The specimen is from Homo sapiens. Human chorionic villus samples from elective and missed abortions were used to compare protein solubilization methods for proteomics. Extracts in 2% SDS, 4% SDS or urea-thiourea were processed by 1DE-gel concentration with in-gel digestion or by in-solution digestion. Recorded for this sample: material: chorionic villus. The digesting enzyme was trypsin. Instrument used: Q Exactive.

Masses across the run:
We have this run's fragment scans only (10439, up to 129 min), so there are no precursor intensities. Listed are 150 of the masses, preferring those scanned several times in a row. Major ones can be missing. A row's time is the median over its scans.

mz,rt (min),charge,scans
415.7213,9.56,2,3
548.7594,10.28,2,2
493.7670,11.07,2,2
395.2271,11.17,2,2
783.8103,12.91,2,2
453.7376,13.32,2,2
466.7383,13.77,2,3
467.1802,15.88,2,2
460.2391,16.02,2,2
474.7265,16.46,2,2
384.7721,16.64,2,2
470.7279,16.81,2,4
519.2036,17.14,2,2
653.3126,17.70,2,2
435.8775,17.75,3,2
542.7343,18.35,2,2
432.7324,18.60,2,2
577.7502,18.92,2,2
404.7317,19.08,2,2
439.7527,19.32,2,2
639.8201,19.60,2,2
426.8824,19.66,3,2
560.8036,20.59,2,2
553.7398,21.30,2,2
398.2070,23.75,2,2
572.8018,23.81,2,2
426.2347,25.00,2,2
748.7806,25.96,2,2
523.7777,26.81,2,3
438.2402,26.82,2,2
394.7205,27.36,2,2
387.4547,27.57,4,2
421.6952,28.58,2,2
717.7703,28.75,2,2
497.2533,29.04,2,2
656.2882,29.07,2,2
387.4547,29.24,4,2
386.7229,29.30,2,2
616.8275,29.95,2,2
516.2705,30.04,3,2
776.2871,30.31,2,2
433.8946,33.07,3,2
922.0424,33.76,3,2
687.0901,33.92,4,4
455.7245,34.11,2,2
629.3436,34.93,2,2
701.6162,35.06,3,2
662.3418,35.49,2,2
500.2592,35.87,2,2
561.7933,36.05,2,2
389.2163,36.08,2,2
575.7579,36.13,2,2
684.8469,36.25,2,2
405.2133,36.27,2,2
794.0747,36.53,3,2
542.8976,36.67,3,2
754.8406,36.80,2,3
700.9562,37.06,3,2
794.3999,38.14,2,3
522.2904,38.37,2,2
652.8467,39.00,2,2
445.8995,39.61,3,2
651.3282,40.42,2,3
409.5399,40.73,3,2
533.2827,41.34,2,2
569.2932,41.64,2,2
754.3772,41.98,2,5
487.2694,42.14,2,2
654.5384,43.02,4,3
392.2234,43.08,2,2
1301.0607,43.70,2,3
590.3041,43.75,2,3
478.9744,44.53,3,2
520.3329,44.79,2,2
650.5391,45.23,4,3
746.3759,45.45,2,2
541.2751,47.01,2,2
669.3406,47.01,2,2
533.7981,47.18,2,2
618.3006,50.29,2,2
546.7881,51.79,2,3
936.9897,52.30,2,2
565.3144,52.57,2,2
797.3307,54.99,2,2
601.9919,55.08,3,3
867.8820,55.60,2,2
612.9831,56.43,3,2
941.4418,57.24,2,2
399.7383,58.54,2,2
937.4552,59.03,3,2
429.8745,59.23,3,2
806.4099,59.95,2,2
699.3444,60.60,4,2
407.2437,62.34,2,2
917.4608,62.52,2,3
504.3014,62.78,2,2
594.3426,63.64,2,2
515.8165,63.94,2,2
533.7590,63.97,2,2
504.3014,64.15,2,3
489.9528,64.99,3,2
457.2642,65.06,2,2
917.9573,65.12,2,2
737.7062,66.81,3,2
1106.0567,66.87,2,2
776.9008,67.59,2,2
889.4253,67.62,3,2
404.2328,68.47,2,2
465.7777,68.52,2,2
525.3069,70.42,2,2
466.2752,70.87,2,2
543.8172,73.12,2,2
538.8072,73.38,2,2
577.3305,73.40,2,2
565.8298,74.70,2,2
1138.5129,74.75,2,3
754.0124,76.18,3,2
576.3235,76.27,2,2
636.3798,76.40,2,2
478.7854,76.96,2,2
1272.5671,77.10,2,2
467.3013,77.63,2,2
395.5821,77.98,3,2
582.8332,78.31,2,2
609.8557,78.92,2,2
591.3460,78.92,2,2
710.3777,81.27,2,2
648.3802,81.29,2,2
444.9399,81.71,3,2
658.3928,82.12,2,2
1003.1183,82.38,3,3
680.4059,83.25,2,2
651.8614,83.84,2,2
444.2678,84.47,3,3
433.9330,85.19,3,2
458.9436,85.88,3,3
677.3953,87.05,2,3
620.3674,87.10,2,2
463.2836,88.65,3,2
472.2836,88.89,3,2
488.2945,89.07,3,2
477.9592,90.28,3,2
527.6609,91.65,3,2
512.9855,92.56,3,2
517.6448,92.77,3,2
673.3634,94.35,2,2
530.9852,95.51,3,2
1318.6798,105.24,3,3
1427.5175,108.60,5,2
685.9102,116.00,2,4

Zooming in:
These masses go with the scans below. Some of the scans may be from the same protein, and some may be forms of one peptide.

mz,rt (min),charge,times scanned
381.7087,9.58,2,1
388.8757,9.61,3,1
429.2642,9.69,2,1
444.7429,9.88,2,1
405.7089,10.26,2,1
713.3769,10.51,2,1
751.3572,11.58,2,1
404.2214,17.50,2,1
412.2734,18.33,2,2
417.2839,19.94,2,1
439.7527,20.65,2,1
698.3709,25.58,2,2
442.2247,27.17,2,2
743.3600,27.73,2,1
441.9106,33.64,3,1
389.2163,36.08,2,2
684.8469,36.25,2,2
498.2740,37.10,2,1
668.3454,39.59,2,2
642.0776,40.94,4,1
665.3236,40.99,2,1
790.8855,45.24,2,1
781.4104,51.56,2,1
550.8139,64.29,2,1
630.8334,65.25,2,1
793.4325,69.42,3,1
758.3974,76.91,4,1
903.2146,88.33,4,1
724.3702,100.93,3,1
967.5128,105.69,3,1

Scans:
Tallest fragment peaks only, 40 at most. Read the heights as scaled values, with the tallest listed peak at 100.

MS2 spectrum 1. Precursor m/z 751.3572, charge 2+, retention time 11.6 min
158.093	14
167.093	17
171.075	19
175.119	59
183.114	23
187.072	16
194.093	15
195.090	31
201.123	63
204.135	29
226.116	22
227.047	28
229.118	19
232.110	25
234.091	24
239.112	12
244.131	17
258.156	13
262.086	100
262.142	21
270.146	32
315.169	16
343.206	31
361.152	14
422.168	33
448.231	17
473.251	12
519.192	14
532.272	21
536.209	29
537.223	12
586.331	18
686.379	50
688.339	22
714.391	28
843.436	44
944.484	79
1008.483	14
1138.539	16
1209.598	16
Interpreted peaks: y(1)-NH3 at 158.093, y(1) at 175.119, a(2) at 201.123, b(2) at 229.118, y(5)-CH4SO at 586.331, y(6)-CH4SO at 714.391, y(7)-CH4SO at 843.436, y(8)-CH4SO at 944.484, y(8) at 1008.483, y(11)-CH4SO at 1209.598
Proposed peptides:
#1 EVAGHTEQLQM[Oxidation]SR, 90%
Source protein: Keratin, type I cytoskeletal 19 (KRT19, P08727) (or a close relative)

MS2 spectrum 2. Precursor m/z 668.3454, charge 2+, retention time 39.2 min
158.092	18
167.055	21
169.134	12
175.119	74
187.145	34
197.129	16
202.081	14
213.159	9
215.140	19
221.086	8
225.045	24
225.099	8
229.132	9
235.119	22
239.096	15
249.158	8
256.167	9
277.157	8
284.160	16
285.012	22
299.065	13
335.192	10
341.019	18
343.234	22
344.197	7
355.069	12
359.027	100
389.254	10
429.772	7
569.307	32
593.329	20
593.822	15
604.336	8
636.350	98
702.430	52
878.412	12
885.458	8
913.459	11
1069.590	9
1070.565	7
Interpreted peaks: y(1)-NH3 at 158.092, y(1) at 175.119, b(3) at 202.081, y(2)-NH3 at 229.132, internal PFV at 344.197, y(7)++ at 429.772, prec-CH4SO++ at 636.350, y(6) at 702.430
Proposed peptides:
#1 SGGM[Oxidation]ERPFVLAR, 90%
Source protein: Neutral alpha-glucosidase AB (GANAB, Q14697)

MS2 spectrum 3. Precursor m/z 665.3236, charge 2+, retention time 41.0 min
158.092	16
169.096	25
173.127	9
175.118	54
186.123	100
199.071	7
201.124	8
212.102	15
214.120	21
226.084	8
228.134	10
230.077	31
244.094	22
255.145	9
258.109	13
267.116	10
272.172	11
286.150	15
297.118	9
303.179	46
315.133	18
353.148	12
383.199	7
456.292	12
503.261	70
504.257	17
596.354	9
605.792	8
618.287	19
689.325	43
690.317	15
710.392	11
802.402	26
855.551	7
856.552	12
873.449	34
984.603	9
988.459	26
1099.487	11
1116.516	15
Interpreted peaks: y(1)-NH3 at 158.092, y(1) at 175.118, a(2) at 186.123, b(2) at 214.120, internal VQ at 228.134, internal QD at 244.094, internal EQ at 258.109, y(2)-NH3 at 286.150, y(2) at 303.179, internal QDA at 315.133, y(4) at 503.261, y(5) at 618.287, y(6) at 689.325, y(7) at 802.402, y(8) at 873.449, y(9) at 988.459, y(10)-NH3 at 1099.487, y(10) at 1116.516
Proposed peptides:
#1 NVQDAIADAEQR, 99%
Source protein: Keratin, type II cytoskeletal 2 epidermal (KRT2, P35908) (or a close relative), a common contaminant

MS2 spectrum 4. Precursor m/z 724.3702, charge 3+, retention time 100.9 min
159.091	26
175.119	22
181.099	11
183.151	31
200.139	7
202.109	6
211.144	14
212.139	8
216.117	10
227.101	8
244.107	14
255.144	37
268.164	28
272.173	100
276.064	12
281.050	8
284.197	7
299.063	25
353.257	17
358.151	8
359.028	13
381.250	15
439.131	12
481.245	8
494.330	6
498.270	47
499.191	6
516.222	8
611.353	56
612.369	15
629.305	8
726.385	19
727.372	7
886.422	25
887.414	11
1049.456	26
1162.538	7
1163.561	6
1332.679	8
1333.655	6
Interpreted peaks: immonium W at 159.091, y(1) at 175.119, internal IP-CO at 183.151, internal IP at 211.144, internal PE at 227.101, internal GW at 244.107, y(2)-NH3 at 255.144, internal PIG at 268.164, y(2) at 272.173, internal C[Carbamidomethyl]D at 276.064, internal IGL at 284.197, internal GWN at 358.151, internal IPIG at 381.250, internal YC[Carbamidomethyl]D at 439.131, y(4)-NH3 at 481.245, y(4) at 498.270, b(5)-NH3 at 499.191, b(5) at 516.222, y(5) at 611.353, b(6) at 629.305, y(6) at 726.385, y(7) at 886.422, y(8) at 1049.456, y(9) at 1162.538, y(11) at 1332.679
Proposed peptides:
#1 SAGWNIPIGLLYC[Carbamidomethyl]DLPEPR, 99%
Source protein: Serotransferrin (TF, P02787)

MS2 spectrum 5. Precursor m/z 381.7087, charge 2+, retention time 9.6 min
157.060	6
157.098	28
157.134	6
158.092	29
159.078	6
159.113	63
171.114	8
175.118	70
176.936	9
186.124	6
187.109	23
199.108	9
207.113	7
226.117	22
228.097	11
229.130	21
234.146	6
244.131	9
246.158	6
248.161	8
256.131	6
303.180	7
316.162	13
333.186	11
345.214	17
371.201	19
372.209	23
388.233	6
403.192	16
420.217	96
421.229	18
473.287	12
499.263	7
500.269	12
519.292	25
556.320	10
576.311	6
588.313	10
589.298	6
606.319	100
Interpreted peaks: b(2) at 157.098, y(1)-NH3 at 158.092, internal SA at 159.078, internal VS-CO at 159.113, y(1) at 175.118, internal VS at 187.109, b(3)-H2O at 226.117, y(2)-NH3 at 229.130, b(3) at 244.131, y(2) at 246.158, y(3)-NH3 at 316.162, y(3) at 333.186, y(4)-NH3 at 403.192, y(4) at 420.217, y(5) at 519.292, y(6)-H2O at 588.313, y(6)-NH3 at 589.298, y(6) at 606.319
Proposed peptides:
#1 GVSVSSAR, 99%
Source protein: Keratin, type I cytoskeletal 19 (KRT19, P08727) (or a close relative)

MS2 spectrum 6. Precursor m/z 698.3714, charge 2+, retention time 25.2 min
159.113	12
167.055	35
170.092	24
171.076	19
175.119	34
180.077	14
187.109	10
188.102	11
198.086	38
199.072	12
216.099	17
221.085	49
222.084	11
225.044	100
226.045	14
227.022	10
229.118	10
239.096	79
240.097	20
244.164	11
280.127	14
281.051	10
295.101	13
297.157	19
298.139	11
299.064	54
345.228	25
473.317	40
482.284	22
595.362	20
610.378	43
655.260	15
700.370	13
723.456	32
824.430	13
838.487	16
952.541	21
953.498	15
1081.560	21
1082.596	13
Interpreted peaks: a(2) at 188.102, b(2)-H2O at 198.086, b(2)-NH3 at 199.072, b(2) at 216.099, b(3)-H2O at 297.157, b(3)-NH3 at 298.139, y(4) at 473.317, y(5) at 610.378, b(6)-H2O at 655.260, y(6) at 723.456, y(7) at 838.487, y(8) at 952.541, y(9) at 1081.560
Proposed peptides:
#1 QSVENDIHGLRK, 99%
Source protein: Keratin, type I cytoskeletal 18 (KRT18, P05783) (or a close relative)

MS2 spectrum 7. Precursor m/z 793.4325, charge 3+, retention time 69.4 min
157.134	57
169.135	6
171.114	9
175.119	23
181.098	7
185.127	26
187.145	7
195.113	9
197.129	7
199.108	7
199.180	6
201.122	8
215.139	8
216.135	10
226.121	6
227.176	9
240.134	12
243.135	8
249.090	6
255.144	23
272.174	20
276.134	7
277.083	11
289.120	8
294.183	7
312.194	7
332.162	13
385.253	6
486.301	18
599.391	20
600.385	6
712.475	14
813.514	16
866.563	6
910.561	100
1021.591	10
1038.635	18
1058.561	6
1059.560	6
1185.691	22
Interpreted peaks: a(2) at 157.134, internal PT-CO at 171.114, y(1) at 175.119, internal PT-H2O at 181.098, b(2) at 185.127, internal TL-CO at 187.145, internal TL-H2O at 197.129, internal PT at 199.108, internal LL-CO at 199.180, internal TL at 215.139, internal SK at 216.135, internal LL at 227.176, internal M[Oxidation]E-CO at 249.090, y(2)-NH3 at 255.144, y(2) at 272.174, internal FQ at 276.134, internal M[Oxidation]E at 277.083, b(3) at 332.162, y(3) at 385.253, y(4) at 486.301, y(5) at 599.391, y(6) at 712.475, y(7) at 813.514, y(8) at 910.561, y(9)-NH3 at 1021.591, y(9) at 1038.635, y(10) at 1185.691
Proposed peptides:
#1 AIM[Oxidation]EKLEM[Oxidation]SKFQPTLLTLPR, 99%
Source protein: Plasma protease C1 inhibitor (SERPING1, P05155)

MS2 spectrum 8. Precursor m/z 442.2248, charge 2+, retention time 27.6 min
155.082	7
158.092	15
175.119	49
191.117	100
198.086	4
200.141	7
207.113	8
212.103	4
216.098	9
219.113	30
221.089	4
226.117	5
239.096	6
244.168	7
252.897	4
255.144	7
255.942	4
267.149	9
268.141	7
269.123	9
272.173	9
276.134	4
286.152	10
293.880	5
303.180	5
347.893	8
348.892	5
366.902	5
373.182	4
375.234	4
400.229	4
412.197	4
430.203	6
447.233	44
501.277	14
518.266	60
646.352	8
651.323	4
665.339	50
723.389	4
Interpreted peaks: y(1)-NH3 at 158.092, y(1) at 175.119, a(2) at 191.117, internal SQ-H2O at 198.086, internal SQ at 216.098, b(2) at 219.113, internal FAG at 276.134, y(2)-NH3 at 286.152, y(2) at 303.180, y(3)-NH3 at 373.182, y(4)-NH3 at 430.203, y(4) at 447.233, y(5) at 518.266, y(6) at 665.339
Proposed peptides:
#1 AFFAGSQR, 99%
Source protein: Neutral alpha-glucosidase AB (GANAB, Q14697)

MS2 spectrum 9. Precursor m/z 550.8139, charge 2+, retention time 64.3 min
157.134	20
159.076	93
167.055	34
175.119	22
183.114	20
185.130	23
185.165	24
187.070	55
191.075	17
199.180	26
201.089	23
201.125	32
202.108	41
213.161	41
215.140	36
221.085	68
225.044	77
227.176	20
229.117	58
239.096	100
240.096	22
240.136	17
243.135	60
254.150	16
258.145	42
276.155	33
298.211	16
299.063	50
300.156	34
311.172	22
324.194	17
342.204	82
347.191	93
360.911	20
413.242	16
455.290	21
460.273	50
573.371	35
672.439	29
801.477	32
Interpreted peaks: a(2) at 159.076, b(2) at 187.070, y(2)-H2O at 258.145, y(2) at 276.155, internal LIA at 298.211, b(3) at 300.156, internal IEV-H2O at 324.194, internal IEV at 342.204, y(3) at 347.191, internal AIEV at 413.242, y(4) at 460.273, y(5) at 573.371, y(6) at 672.439, y(7) at 801.477
Proposed peptides:
#1 DAIEVLIAEK, 99%
Source protein: Aromatase (CYP19A1, P11511)

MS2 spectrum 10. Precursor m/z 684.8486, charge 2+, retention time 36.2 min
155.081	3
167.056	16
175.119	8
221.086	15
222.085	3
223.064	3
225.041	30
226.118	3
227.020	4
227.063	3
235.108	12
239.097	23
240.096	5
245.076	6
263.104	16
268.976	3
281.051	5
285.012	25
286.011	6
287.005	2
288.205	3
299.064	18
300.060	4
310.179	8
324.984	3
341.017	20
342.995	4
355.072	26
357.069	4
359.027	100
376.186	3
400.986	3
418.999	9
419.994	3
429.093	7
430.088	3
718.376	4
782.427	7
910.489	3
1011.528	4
Interpreted peaks: y(1) at 175.119, b(2)-H2O at 227.063, b(2) at 245.076, y(2) at 288.205, y(7) at 782.427, y(8) at 910.489, y(9) at 1011.528
Proposed peptides:
#1 EDITQSAQHALR, 90%
Source protein: Interleukin enhancer-binding factor 3 (ILF3, Q12906)

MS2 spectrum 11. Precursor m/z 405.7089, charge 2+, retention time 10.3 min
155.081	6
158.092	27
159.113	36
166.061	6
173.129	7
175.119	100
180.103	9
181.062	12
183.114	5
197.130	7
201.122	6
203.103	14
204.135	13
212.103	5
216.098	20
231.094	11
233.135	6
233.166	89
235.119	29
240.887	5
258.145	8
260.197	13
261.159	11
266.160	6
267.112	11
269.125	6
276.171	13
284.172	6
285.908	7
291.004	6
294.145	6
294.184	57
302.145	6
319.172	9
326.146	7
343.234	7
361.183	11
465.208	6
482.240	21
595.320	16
Interpreted peaks: y(1)-NH3 at 158.092, y(1) at 175.119, b(2) at 216.098, y(3)-NH3 at 302.145, y(3) at 319.172, y(4)-NH3 at 465.208, y(4) at 482.240, y(5) at 595.320
Proposed peptides:
#1 SQIYGSR, 95%
Source protein: X-ray repair cross-complementing protein 6 (XRCC6, P12956)

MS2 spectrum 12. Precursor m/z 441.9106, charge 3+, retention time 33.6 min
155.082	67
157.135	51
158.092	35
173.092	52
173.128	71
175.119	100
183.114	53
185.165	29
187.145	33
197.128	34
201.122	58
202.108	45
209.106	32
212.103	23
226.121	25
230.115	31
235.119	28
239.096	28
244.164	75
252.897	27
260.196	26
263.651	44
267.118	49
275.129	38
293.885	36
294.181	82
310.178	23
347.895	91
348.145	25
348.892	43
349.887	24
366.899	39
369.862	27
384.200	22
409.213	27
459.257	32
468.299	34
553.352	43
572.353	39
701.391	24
Interpreted peaks: b(2)-H2O at 155.082, b(2) at 173.092, b(3)-H2O at 226.121, y(2) at 260.196, y(4) at 468.299
Proposed peptides:
#1 ATATQFVHHALK, 90%
Source protein: Ras GTPase-activating protein 1 (RASA1, P20936)

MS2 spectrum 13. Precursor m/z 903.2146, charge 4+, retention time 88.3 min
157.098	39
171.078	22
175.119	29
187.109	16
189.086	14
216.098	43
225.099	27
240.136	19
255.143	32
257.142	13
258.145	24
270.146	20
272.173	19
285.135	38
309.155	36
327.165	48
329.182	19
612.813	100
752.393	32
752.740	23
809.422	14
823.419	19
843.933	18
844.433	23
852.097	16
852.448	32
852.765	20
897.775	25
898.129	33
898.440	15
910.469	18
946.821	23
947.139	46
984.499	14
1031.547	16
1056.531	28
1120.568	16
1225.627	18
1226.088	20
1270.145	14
Interpreted peaks: b(2) at 157.098, internal TS-H2O at 171.078, y(1) at 175.119, internal SV at 187.109, internal TS at 189.086, internal SQ at 216.098, internal HS at 225.099, b(3)-H2O at 240.136, y(2)-NH3 at 255.143, internal FH-CO at 257.142, b(3) at 258.145, y(2) at 272.173, internal FH at 285.135, b(4)-H2O at 327.165, internal SQI at 329.182, y(11)++ at 612.813, y(20)+++ at 752.393, y(7) at 809.422, y(15)++ at 843.933, y(15)++ isotope at 844.433, y(23)+++ at 852.097, y(24)+++ at 897.775, y(8) at 910.469, y(25)+++ at 946.821, y(26)+++ at 984.499, b(10) at 1056.531, y(22)-NH3++ at 1225.627
Proposed peptides:
#1 GVTSVSQIFHSPDLAIRDTFVN[Deamidated]ASRTLYSSSPR, 85%
Source protein: Plasma protease C1 inhibitor (SERPING1, P05155)

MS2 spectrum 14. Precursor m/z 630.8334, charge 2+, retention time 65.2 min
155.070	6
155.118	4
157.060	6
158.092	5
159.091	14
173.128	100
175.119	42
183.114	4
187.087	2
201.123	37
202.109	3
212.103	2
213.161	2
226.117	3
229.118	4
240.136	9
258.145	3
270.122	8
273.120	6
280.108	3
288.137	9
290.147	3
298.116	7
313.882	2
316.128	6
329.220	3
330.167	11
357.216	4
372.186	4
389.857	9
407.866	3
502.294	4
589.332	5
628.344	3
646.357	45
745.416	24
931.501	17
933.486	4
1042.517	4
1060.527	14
Interpreted peaks: y(1)-NH3 at 158.092, immonium W at 159.091, a(2) at 173.128, y(1) at 175.119, b(2)-H2O at 183.114, b(2) at 201.123, internal LV at 213.161, internal VE at 229.118, internal GSL-H2O at 240.136, internal GSL at 258.145, y(2)-NH3 at 273.120, internal EW-CO at 288.137, y(2) at 290.147, internal EW at 316.128, b(3) at 330.167, internal VGSL at 357.216, y(3)-NH3 at 372.186, y(4) at 502.294, y(5) at 589.332, y(6)-H2O at 628.344, y(6) at 646.357, y(7) at 745.416, y(8) at 931.501, y(9)-H2O at 1042.517, y(9) at 1060.527
Proposed peptides:
#1 TVEWVGSLVDR, 99%
Source protein: 3 beta-hydroxysteroid dehydrogenase/Delta 5-->4-isomerase type 1 (HSD3B1, P14060) (or a close relative)

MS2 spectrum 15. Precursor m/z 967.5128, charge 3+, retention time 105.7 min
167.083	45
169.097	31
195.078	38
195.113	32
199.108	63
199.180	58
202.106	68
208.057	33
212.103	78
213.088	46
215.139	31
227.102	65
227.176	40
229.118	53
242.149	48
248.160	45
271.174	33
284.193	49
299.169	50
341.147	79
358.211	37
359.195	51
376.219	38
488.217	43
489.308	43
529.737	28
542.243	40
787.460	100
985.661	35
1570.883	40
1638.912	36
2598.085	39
Interpreted peaks: none made
Proposed peptides: unassigned

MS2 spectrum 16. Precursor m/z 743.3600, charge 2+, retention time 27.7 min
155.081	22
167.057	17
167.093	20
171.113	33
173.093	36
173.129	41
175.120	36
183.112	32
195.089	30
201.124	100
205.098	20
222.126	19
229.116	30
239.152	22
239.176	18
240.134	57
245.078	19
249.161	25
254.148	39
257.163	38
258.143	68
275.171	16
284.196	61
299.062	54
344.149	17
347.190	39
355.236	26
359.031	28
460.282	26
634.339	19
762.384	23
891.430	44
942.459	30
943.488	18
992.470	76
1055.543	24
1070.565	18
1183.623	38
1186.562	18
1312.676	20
Compared with scan 1, the neutral mass is about 15.99 Da lighter. Shared peaks include that scan's b(2) and y(1). Shifted by that mass: that scan's y(8) to 992.470.
Interpreted peaks: y(1) at 175.120, a(2) at 201.124, b(2) at 229.116, y(5) at 634.339, y(6) at 762.384, y(7) at 891.430, y(8) at 992.470, y(10) at 1186.562
Proposed peptides:
#1 EVAGHTEQLQMSR, 99%
Source protein: Keratin, type I cytoskeletal 19 (KRT19, P08727) (or a close relative)

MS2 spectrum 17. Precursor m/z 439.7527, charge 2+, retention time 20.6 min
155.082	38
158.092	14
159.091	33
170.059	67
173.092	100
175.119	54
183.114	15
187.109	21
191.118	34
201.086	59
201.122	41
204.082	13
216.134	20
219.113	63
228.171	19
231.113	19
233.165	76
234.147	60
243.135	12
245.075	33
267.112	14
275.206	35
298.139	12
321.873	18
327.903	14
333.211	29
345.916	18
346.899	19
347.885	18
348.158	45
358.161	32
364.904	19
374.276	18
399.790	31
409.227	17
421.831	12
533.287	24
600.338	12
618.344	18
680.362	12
Interpreted peaks: a(2) at 233.165, y(2) at 275.206, y(3) at 374.276, y(5)-H2O at 600.338, y(5) at 618.344
Proposed peptides:
#1 FLEDVKK, 90%
Source protein: Alpha-1-antitrypsin (SERPINA1, P01009)

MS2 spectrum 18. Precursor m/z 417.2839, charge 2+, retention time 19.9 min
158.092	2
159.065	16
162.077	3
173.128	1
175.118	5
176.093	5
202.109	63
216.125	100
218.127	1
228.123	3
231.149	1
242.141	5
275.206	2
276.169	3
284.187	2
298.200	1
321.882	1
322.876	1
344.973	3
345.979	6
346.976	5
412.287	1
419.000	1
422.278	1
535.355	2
Interpreted peaks: y(2) at 275.206, b(4) at 412.287, y(3) at 422.278, y(4) at 535.355
Proposed peptides:
#1 IGKIFKK, 90%
Source protein: Grainyhead-like protein 1 homolog (GRHL1, Q9NZI5)

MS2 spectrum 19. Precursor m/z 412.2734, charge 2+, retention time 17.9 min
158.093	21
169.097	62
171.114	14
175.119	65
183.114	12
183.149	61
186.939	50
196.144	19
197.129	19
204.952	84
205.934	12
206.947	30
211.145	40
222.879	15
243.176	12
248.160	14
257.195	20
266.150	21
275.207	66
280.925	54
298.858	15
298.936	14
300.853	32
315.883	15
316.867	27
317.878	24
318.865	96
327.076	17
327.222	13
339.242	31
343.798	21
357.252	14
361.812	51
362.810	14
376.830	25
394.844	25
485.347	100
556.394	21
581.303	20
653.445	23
Interpreted peaks: none made
Proposed peptides: unassigned

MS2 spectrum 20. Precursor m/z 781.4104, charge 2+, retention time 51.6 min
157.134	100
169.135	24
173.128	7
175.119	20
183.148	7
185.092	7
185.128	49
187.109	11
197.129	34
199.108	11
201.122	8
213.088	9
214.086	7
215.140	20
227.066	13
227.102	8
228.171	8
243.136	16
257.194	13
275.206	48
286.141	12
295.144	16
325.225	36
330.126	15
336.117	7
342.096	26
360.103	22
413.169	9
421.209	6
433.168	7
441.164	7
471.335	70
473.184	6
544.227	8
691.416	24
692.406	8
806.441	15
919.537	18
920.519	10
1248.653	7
Interpreted peaks: a(2) at 157.134, internal PV-CO at 169.135, b(2) at 185.128, internal PV at 197.129, internal LE-CO at 215.140, internal VK at 228.171, internal LE at 243.136, y(2) at 275.206, internal IDG at 286.141, internal PVK at 325.225, internal EDD-H2O at 342.096, internal EDD at 360.103, y(4) at 471.335, b(5) at 544.227, y(6) at 691.416, y(7) at 806.441, y(8) at 919.537, y(11) at 1248.653
Proposed peptides:
#1 ALEDDVIDGYPVKK, 99%
Source protein: Aromatase (CYP19A1, P11511)

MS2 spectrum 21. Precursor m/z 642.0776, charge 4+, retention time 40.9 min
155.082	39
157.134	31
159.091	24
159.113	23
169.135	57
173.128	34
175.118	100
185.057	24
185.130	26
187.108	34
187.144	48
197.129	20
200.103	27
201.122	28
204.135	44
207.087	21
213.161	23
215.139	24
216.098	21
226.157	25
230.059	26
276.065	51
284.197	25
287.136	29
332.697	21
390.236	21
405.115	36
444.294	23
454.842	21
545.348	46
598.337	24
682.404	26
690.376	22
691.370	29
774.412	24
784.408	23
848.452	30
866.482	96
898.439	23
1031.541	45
Interpreted peaks: none made
Proposed peptides: not identified

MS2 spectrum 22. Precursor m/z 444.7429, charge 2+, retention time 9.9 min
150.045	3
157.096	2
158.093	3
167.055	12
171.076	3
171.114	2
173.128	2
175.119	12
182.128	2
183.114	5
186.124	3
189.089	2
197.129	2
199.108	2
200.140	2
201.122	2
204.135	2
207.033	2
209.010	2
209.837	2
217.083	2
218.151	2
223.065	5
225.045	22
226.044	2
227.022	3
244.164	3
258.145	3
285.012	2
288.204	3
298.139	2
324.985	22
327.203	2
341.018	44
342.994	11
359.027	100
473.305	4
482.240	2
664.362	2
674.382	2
Interpreted peaks: y(1)-NH3 at 158.093, y(1) at 175.119, a(2) at 201.122, y(2) at 288.204
Proposed peptides:
#1 LDKDEIR, 85%
Source protein: Reticulocalbin-1 (RCN1, Q15293)

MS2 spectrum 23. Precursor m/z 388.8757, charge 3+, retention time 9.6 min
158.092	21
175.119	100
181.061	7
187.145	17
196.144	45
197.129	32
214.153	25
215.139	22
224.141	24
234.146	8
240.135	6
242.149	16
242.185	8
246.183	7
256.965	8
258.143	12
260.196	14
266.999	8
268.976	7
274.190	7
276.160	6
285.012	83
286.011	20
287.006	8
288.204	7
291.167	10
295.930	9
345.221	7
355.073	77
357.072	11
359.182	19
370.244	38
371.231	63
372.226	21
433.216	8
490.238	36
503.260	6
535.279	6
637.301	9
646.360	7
Interpreted peaks: y(1)-NH3 at 158.092, y(1) at 175.119, b(3)-H2O at 240.135, b(3) at 258.143, y(5) at 433.216, y(6) at 490.238, y(7) at 637.301
Proposed peptides:
#1 VASKAAFGGSGGR, 80%
Source protein: Keratin, type II cytoskeletal 2 epidermal (KRT2, P35908) (or a close relative), a common contaminant, if the peptide is right

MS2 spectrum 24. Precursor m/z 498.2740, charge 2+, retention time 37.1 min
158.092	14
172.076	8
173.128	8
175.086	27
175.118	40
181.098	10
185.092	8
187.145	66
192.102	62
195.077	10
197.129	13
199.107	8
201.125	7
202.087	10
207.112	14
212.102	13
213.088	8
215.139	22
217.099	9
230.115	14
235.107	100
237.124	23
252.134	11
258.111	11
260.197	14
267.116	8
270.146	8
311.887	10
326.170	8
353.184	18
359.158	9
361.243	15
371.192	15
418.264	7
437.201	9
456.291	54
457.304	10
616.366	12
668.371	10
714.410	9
Interpreted peaks: a(2) at 237.124, y(2) at 260.197, y(3) at 361.243, y(4)-NH3 at 457.304, y(6)-NH3 at 714.410
Proposed peptides:
#1 YTQELTLK, 90%
Source protein: Integrin alpha-6 (ITGA6, P23229)

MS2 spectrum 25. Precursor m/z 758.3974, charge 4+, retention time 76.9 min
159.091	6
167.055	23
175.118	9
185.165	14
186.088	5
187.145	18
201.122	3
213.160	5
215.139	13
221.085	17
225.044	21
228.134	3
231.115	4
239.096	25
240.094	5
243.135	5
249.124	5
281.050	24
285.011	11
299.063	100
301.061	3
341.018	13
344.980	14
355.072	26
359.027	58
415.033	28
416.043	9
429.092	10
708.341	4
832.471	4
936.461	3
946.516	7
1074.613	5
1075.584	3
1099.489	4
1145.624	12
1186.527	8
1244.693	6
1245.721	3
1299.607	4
Interpreted peaks: immonium W at 159.091, y(1) at 175.118, a(2) at 185.165, b(2) at 213.160, y(7) at 832.471, y(8) at 946.516, y(9) at 1074.613, y(10) at 1145.624, y(11) at 1244.693
Proposed peptides:
#1 VLSNNSDAN[Deamidated]LELINTWVAKNTNNKISR at M+1, 25%
#2 VLSNN[Deamidated]SDANLELINTWVAKNTNNKISR at M+1, 25%
#3 VLSN[Deamidated]NSDANLELINTWVAKNTNNKISR at M+1, 25%
#4 VLSNNSDANLELIN[Deamidated]TWVAKNTNNKISR at M+1, 20%
Source protein: Plasma protease C1 inhibitor (SERPING1, P05155)

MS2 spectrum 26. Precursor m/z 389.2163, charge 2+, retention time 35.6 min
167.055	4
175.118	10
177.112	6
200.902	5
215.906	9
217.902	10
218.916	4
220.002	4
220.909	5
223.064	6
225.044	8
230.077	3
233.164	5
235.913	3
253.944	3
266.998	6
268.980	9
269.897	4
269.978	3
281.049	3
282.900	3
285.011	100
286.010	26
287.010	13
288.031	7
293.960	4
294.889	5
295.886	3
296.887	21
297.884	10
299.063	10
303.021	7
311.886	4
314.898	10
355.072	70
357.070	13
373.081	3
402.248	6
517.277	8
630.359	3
Interpreted peaks: none made
Proposed peptides: unassigned

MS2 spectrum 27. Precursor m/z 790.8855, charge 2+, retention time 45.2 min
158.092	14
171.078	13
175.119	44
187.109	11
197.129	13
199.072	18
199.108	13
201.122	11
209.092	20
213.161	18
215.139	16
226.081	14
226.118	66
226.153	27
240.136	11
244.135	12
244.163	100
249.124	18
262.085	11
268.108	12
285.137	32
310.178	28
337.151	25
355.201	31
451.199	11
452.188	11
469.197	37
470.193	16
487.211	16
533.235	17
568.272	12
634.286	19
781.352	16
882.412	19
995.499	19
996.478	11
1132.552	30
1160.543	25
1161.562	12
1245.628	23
Interpreted peaks: b(2)-H2O at 226.081, y(2)-H2O at 226.153, y(2) at 244.163, y(3)-H2O at 355.201, b(4)-H2O at 469.197, b(4)-NH3 at 470.193, b(4) at 487.211, y(4) at 533.235, b(5)-H2O at 568.272, y(5) at 634.286, y(6) at 781.352, y(7) at 882.412, y(8) at 995.499
Proposed peptides:
#1 ENKDVLTFTC[Carbamidomethyl]EPK, 99%
Source protein: Pregnancy-specific beta-1-glycoprotein 4 (PSG4, Q00888)

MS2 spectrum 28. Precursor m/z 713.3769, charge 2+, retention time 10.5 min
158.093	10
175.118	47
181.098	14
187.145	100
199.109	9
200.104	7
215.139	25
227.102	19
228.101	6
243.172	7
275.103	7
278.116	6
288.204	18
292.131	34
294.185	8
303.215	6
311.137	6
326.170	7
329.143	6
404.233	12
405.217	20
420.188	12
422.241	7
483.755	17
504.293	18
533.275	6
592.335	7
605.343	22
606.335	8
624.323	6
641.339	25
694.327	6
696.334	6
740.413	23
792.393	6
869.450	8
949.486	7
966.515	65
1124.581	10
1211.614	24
Interpreted peaks: y(1)-NH3 at 158.093, y(1) at 175.118, internal TP-H2O at 181.098, a(2) at 187.145, internal TP at 199.109, b(2) at 215.139, internal PE at 227.102, y(2) at 303.215, internal PEV at 326.170, y(8)++ at 483.755, y(4) at 504.293, y(5)-NH3 at 624.323, y(5) at 641.339, y(6) at 740.413, y(7) at 869.450, y(8)-NH3 at 949.486, y(8) at 966.515, y(10) at 1124.581, y(11) at 1211.614
Proposed peptides:
#1 TLSGTPEVHSNKR, 99%
Source protein: Collagen alpha-3(VI) chain (COL6A3, P12111)

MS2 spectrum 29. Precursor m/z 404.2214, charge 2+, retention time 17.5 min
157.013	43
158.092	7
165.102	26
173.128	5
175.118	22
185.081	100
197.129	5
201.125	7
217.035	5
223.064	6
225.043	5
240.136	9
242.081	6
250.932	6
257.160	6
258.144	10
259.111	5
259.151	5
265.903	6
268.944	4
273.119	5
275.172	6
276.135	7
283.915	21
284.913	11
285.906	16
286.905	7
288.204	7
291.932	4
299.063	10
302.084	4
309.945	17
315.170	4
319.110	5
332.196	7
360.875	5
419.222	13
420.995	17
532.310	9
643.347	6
Interpreted peaks: y(2)-H2O at 257.160, y(2)-NH3 at 258.144, b(2)-NH3 at 259.111, y(2) at 275.172, b(2) at 276.135, y(3)-NH3 at 315.170, y(3) at 332.196, y(4) at 419.222, y(5) at 532.310, y(6)-NH3 at 643.347
Proposed peptides:
#1 FQLSGQK, 90%
Source protein: Pregnancy-specific beta-1-glycoprotein 3 (PSG3, Q16557) (or a close relative)

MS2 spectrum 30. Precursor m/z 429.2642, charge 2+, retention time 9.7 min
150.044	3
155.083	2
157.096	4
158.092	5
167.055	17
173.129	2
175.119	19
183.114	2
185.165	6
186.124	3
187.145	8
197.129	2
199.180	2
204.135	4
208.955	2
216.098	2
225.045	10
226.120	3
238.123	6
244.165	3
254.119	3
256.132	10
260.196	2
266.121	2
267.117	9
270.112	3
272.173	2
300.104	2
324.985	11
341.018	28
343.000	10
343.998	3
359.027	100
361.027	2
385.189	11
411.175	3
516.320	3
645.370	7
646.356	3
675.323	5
Interpreted peaks: y(1)-NH3 at 158.092, y(1) at 175.119, a(2) at 185.165, y(4) at 516.320, y(5) at 645.370
Proposed peptides:
#1 VIENVKR, 85%
Source protein: Zinc finger SWIM domain-containing protein 8 (ZSWIM8, A7E2V4)

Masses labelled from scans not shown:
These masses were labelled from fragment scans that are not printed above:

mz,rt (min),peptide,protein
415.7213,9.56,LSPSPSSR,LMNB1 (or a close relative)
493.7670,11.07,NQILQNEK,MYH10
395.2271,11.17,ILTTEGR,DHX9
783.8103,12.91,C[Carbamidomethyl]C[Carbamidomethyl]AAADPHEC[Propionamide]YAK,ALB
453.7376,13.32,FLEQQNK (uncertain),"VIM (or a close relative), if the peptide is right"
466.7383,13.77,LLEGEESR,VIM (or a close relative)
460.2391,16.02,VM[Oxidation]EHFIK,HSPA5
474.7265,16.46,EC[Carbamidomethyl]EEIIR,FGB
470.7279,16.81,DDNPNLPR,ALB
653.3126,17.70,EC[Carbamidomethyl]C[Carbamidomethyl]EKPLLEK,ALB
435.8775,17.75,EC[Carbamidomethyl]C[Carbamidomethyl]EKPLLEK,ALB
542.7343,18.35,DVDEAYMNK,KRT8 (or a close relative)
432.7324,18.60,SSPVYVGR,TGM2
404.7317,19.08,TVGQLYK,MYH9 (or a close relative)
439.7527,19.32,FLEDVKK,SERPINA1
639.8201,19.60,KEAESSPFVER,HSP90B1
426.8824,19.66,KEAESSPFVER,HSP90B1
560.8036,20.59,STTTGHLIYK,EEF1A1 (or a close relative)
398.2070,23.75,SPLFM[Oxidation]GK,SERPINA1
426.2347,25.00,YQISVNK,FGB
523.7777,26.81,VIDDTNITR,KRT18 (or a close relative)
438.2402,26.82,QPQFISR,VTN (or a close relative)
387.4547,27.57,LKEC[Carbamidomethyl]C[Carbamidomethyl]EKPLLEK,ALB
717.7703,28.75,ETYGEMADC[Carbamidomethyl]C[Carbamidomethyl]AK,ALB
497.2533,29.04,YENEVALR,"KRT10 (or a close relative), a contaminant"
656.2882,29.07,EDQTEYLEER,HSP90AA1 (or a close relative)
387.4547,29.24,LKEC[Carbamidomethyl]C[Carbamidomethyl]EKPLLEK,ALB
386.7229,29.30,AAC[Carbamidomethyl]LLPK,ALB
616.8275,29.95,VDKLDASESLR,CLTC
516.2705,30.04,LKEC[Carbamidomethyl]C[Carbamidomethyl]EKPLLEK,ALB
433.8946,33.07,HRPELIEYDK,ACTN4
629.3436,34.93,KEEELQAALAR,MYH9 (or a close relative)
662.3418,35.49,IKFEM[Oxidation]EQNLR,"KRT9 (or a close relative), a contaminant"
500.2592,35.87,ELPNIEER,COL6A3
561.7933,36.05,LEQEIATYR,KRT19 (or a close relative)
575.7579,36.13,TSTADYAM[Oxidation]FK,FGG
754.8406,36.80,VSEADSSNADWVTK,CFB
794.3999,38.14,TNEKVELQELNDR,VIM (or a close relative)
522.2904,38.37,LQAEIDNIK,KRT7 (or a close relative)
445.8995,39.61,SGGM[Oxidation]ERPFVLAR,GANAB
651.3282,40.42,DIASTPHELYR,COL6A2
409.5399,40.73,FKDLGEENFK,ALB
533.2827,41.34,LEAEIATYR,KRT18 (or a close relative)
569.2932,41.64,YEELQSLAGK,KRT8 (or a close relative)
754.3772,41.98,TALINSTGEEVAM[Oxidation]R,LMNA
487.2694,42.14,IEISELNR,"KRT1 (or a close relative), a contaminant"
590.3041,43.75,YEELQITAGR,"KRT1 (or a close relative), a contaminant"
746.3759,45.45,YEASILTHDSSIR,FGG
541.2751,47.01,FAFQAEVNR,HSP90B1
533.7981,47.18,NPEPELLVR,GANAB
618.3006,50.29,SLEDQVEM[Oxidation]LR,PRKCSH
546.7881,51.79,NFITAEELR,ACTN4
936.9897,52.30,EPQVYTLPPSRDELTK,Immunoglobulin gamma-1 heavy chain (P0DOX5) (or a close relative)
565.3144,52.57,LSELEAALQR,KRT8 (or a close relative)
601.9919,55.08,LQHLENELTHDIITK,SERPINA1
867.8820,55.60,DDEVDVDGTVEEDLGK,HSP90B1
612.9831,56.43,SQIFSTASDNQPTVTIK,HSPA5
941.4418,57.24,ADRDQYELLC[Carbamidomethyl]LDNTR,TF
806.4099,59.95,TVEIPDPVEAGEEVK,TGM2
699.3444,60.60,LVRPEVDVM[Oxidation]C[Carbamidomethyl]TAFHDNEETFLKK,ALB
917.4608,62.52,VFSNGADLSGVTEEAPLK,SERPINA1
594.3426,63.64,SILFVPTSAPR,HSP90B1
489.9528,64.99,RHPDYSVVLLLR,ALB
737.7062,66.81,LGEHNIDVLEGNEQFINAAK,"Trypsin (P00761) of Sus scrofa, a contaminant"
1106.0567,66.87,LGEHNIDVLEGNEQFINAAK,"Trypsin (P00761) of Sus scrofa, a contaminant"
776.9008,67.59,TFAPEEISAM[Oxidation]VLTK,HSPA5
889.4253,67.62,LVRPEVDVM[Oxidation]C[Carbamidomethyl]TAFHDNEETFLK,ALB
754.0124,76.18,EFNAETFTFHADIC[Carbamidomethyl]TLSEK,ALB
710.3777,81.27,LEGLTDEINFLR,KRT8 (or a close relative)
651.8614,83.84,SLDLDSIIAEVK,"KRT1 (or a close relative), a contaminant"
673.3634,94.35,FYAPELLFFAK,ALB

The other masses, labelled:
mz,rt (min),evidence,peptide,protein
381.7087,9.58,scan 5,GVSVSSAR,KRT19 (or a close relative)
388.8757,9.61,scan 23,VASKAAFGGSGGR (uncertain),"KRT2 (or a close relative), a contaminant, if the peptide is right"
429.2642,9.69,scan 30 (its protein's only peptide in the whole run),VIENVKR,ZSWIM8 (rests on one peptide)
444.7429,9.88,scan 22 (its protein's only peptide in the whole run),LDKDEIR,RCN1 (rests on one peptide)
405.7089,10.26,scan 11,SQIYGSR,XRCC6
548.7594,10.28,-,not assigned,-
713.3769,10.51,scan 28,TLSGTPEVHSNKR,COL6A3
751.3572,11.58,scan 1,EVAGHTEQLQM[Oxidation]SR,KRT19 (or a close relative)
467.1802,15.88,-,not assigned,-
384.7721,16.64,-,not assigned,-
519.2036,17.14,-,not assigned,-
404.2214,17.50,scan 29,FQLSGQK,PSG3 (or a close relative)
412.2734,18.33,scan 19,not assigned,-
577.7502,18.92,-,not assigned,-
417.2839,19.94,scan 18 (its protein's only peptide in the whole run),IGKIFKK,GRHL1 (rests on one peptide)
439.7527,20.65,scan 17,FLEDVKK,SERPINA1
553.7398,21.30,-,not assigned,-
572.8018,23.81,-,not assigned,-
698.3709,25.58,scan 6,QSVENDIHGLRK,KRT18 (or a close relative)
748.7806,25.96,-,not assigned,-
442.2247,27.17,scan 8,AFFAGSQR,GANAB
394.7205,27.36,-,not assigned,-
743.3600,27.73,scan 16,EVAGHTEQLQMSR,KRT19 (or a close relative)
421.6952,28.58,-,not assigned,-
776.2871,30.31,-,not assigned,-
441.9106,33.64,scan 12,ATATQFVHHALK,RASA1
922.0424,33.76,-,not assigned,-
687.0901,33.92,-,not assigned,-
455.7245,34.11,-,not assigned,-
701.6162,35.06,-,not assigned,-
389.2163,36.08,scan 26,not assigned,-
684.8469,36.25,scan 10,EDITQSAQHALR,ILF3
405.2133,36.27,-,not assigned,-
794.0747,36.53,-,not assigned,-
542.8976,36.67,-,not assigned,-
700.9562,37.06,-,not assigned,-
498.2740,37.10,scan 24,YTQELTLK,ITGA6
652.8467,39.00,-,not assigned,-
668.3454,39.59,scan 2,SGGM[Oxidation]ERPFVLAR,GANAB
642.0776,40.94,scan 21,not assigned,-
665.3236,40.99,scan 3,NVQDAIADAEQR,"KRT2 (or a close relative), a contaminant"
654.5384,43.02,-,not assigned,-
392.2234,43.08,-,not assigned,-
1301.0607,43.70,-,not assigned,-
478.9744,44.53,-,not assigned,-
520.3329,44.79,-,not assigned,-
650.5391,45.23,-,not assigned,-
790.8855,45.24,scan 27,ENKDVLTFTC[Carbamidomethyl]EPK,PSG4
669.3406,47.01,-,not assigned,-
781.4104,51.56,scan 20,ALEDDVIDGYPVKK,CYP19A1
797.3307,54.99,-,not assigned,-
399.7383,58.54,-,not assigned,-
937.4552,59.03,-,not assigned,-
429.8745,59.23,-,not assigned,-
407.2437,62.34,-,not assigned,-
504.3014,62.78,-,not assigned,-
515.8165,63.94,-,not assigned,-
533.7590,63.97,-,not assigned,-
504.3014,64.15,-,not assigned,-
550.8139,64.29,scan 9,DAIEVLIAEK,CYP19A1
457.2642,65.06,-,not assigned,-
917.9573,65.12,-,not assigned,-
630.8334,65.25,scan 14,TVEWVGSLVDR,HSD3B1 (or a close relative)
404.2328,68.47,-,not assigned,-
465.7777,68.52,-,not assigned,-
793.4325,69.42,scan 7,AIM[Oxidation]EKLEM[Oxidation]SKFQPTLLTLPR,SERPING1
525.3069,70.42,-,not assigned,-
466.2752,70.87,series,"probably a PEG-type polymer or detergent, one of a series 44.026 Da apart in neutral mass",-
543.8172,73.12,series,"probably a PEG-type polymer or detergent, one of a series 44.026 Da apart in neutral mass",-
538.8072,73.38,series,"probably a PEG-type polymer or detergent, one of a series 44.026 Da apart in neutral mass",-
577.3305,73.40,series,"probably a PEG-type polymer or detergent, one of a series 44.026 Da apart in neutral mass",-
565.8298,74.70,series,"probably a PEG-type polymer or detergent, one of a series 44.026 Da apart in neutral mass",-
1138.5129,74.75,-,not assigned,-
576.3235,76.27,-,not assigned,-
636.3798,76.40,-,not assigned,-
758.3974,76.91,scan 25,VLSNNSDAN[Deamidated]LELINTWVAKNTNNKISR at M+1 (uncertain),SERPING1
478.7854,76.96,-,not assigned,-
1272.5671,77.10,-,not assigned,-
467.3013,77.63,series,"probably a PEG-type polymer or detergent, one of a series 44.026 Da apart in neutral mass",-
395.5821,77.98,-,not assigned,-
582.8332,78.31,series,"probably a PEG-type polymer or detergent, one of a series 44.026 Da apart in neutral mass",-
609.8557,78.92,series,"probably a PEG-type polymer or detergent, one of a series 44.026 Da apart in neutral mass",-
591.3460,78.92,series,"probably a PEG-type polymer or detergent, one of a series 44.026 Da apart in neutral mass",-
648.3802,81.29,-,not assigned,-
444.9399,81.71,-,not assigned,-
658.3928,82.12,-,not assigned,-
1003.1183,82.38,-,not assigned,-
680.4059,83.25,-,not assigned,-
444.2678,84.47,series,"probably a PEG-type polymer or detergent, one of a series 44.026 Da apart in neutral mass",-
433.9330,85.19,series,"probably a PEG-type polymer or detergent, one of a series 44.026 Da apart in neutral mass",-
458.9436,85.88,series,"probably a PEG-type polymer or detergent, one of a series 44.026 Da apart in neutral mass",-
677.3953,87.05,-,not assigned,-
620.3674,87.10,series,"probably a PEG-type polymer or detergent, one of a series 44.026 Da apart in neutral mass",-
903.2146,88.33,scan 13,GVTSVSQIFHSPDLAIRDTFVN[Deamidated]ASRTLYSSSPR,SERPING1
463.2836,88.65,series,"probably a PEG-type polymer or detergent, one of a series 44.026 Da apart in neutral mass",-
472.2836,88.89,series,"probably a PEG-type polymer or detergent, one of a series 44.026 Da apart in neutral mass",-
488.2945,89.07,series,"probably a PEG-type polymer or detergent, one of a series 44.026 Da apart in neutral mass",-
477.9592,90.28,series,"probably a PEG-type polymer or detergent, one of a series 44.026 Da apart in neutral mass",-
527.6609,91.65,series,"probably a PEG-type polymer or detergent, one of a series 44.026 Da apart in neutral mass",-
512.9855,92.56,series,"probably a PEG-type polymer or detergent, one of a series 44.026 Da apart in neutral mass",-
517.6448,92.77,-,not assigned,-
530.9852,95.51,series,"probably a PEG-type polymer or detergent, one of a series 44.026 Da apart in neutral mass",-
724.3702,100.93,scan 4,SAGWNIPIGLLYC[Carbamidomethyl]DLPEPR,TF
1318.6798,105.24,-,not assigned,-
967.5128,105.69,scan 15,not assigned,-
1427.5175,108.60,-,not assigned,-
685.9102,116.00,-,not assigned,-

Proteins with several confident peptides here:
- Scans 1, 5 and 16: 2 peptides of Keratin, type I cytoskeletal 19 (KRT19, P08727). These scans cover residues 44-51 and 281-293 of its 400 residues.
- Scans 2 and 8: 2 peptides of Neutral alpha-glucosidase AB (GANAB, Q14697). These scans cover residues 591-610 of its 944 residues.
- Scans 7, 13 and 25: 3 peptides of Plasma protease C1 inhibitor (SERPING1, P05155). These scans cover residues 217-276 and 381-400 of its 500 residues.
- Scans 9 and 20: 2 peptides of Aromatase (CYP19A1, P11511). These scans cover residues 253-262 and 377-390 of its 503 residues.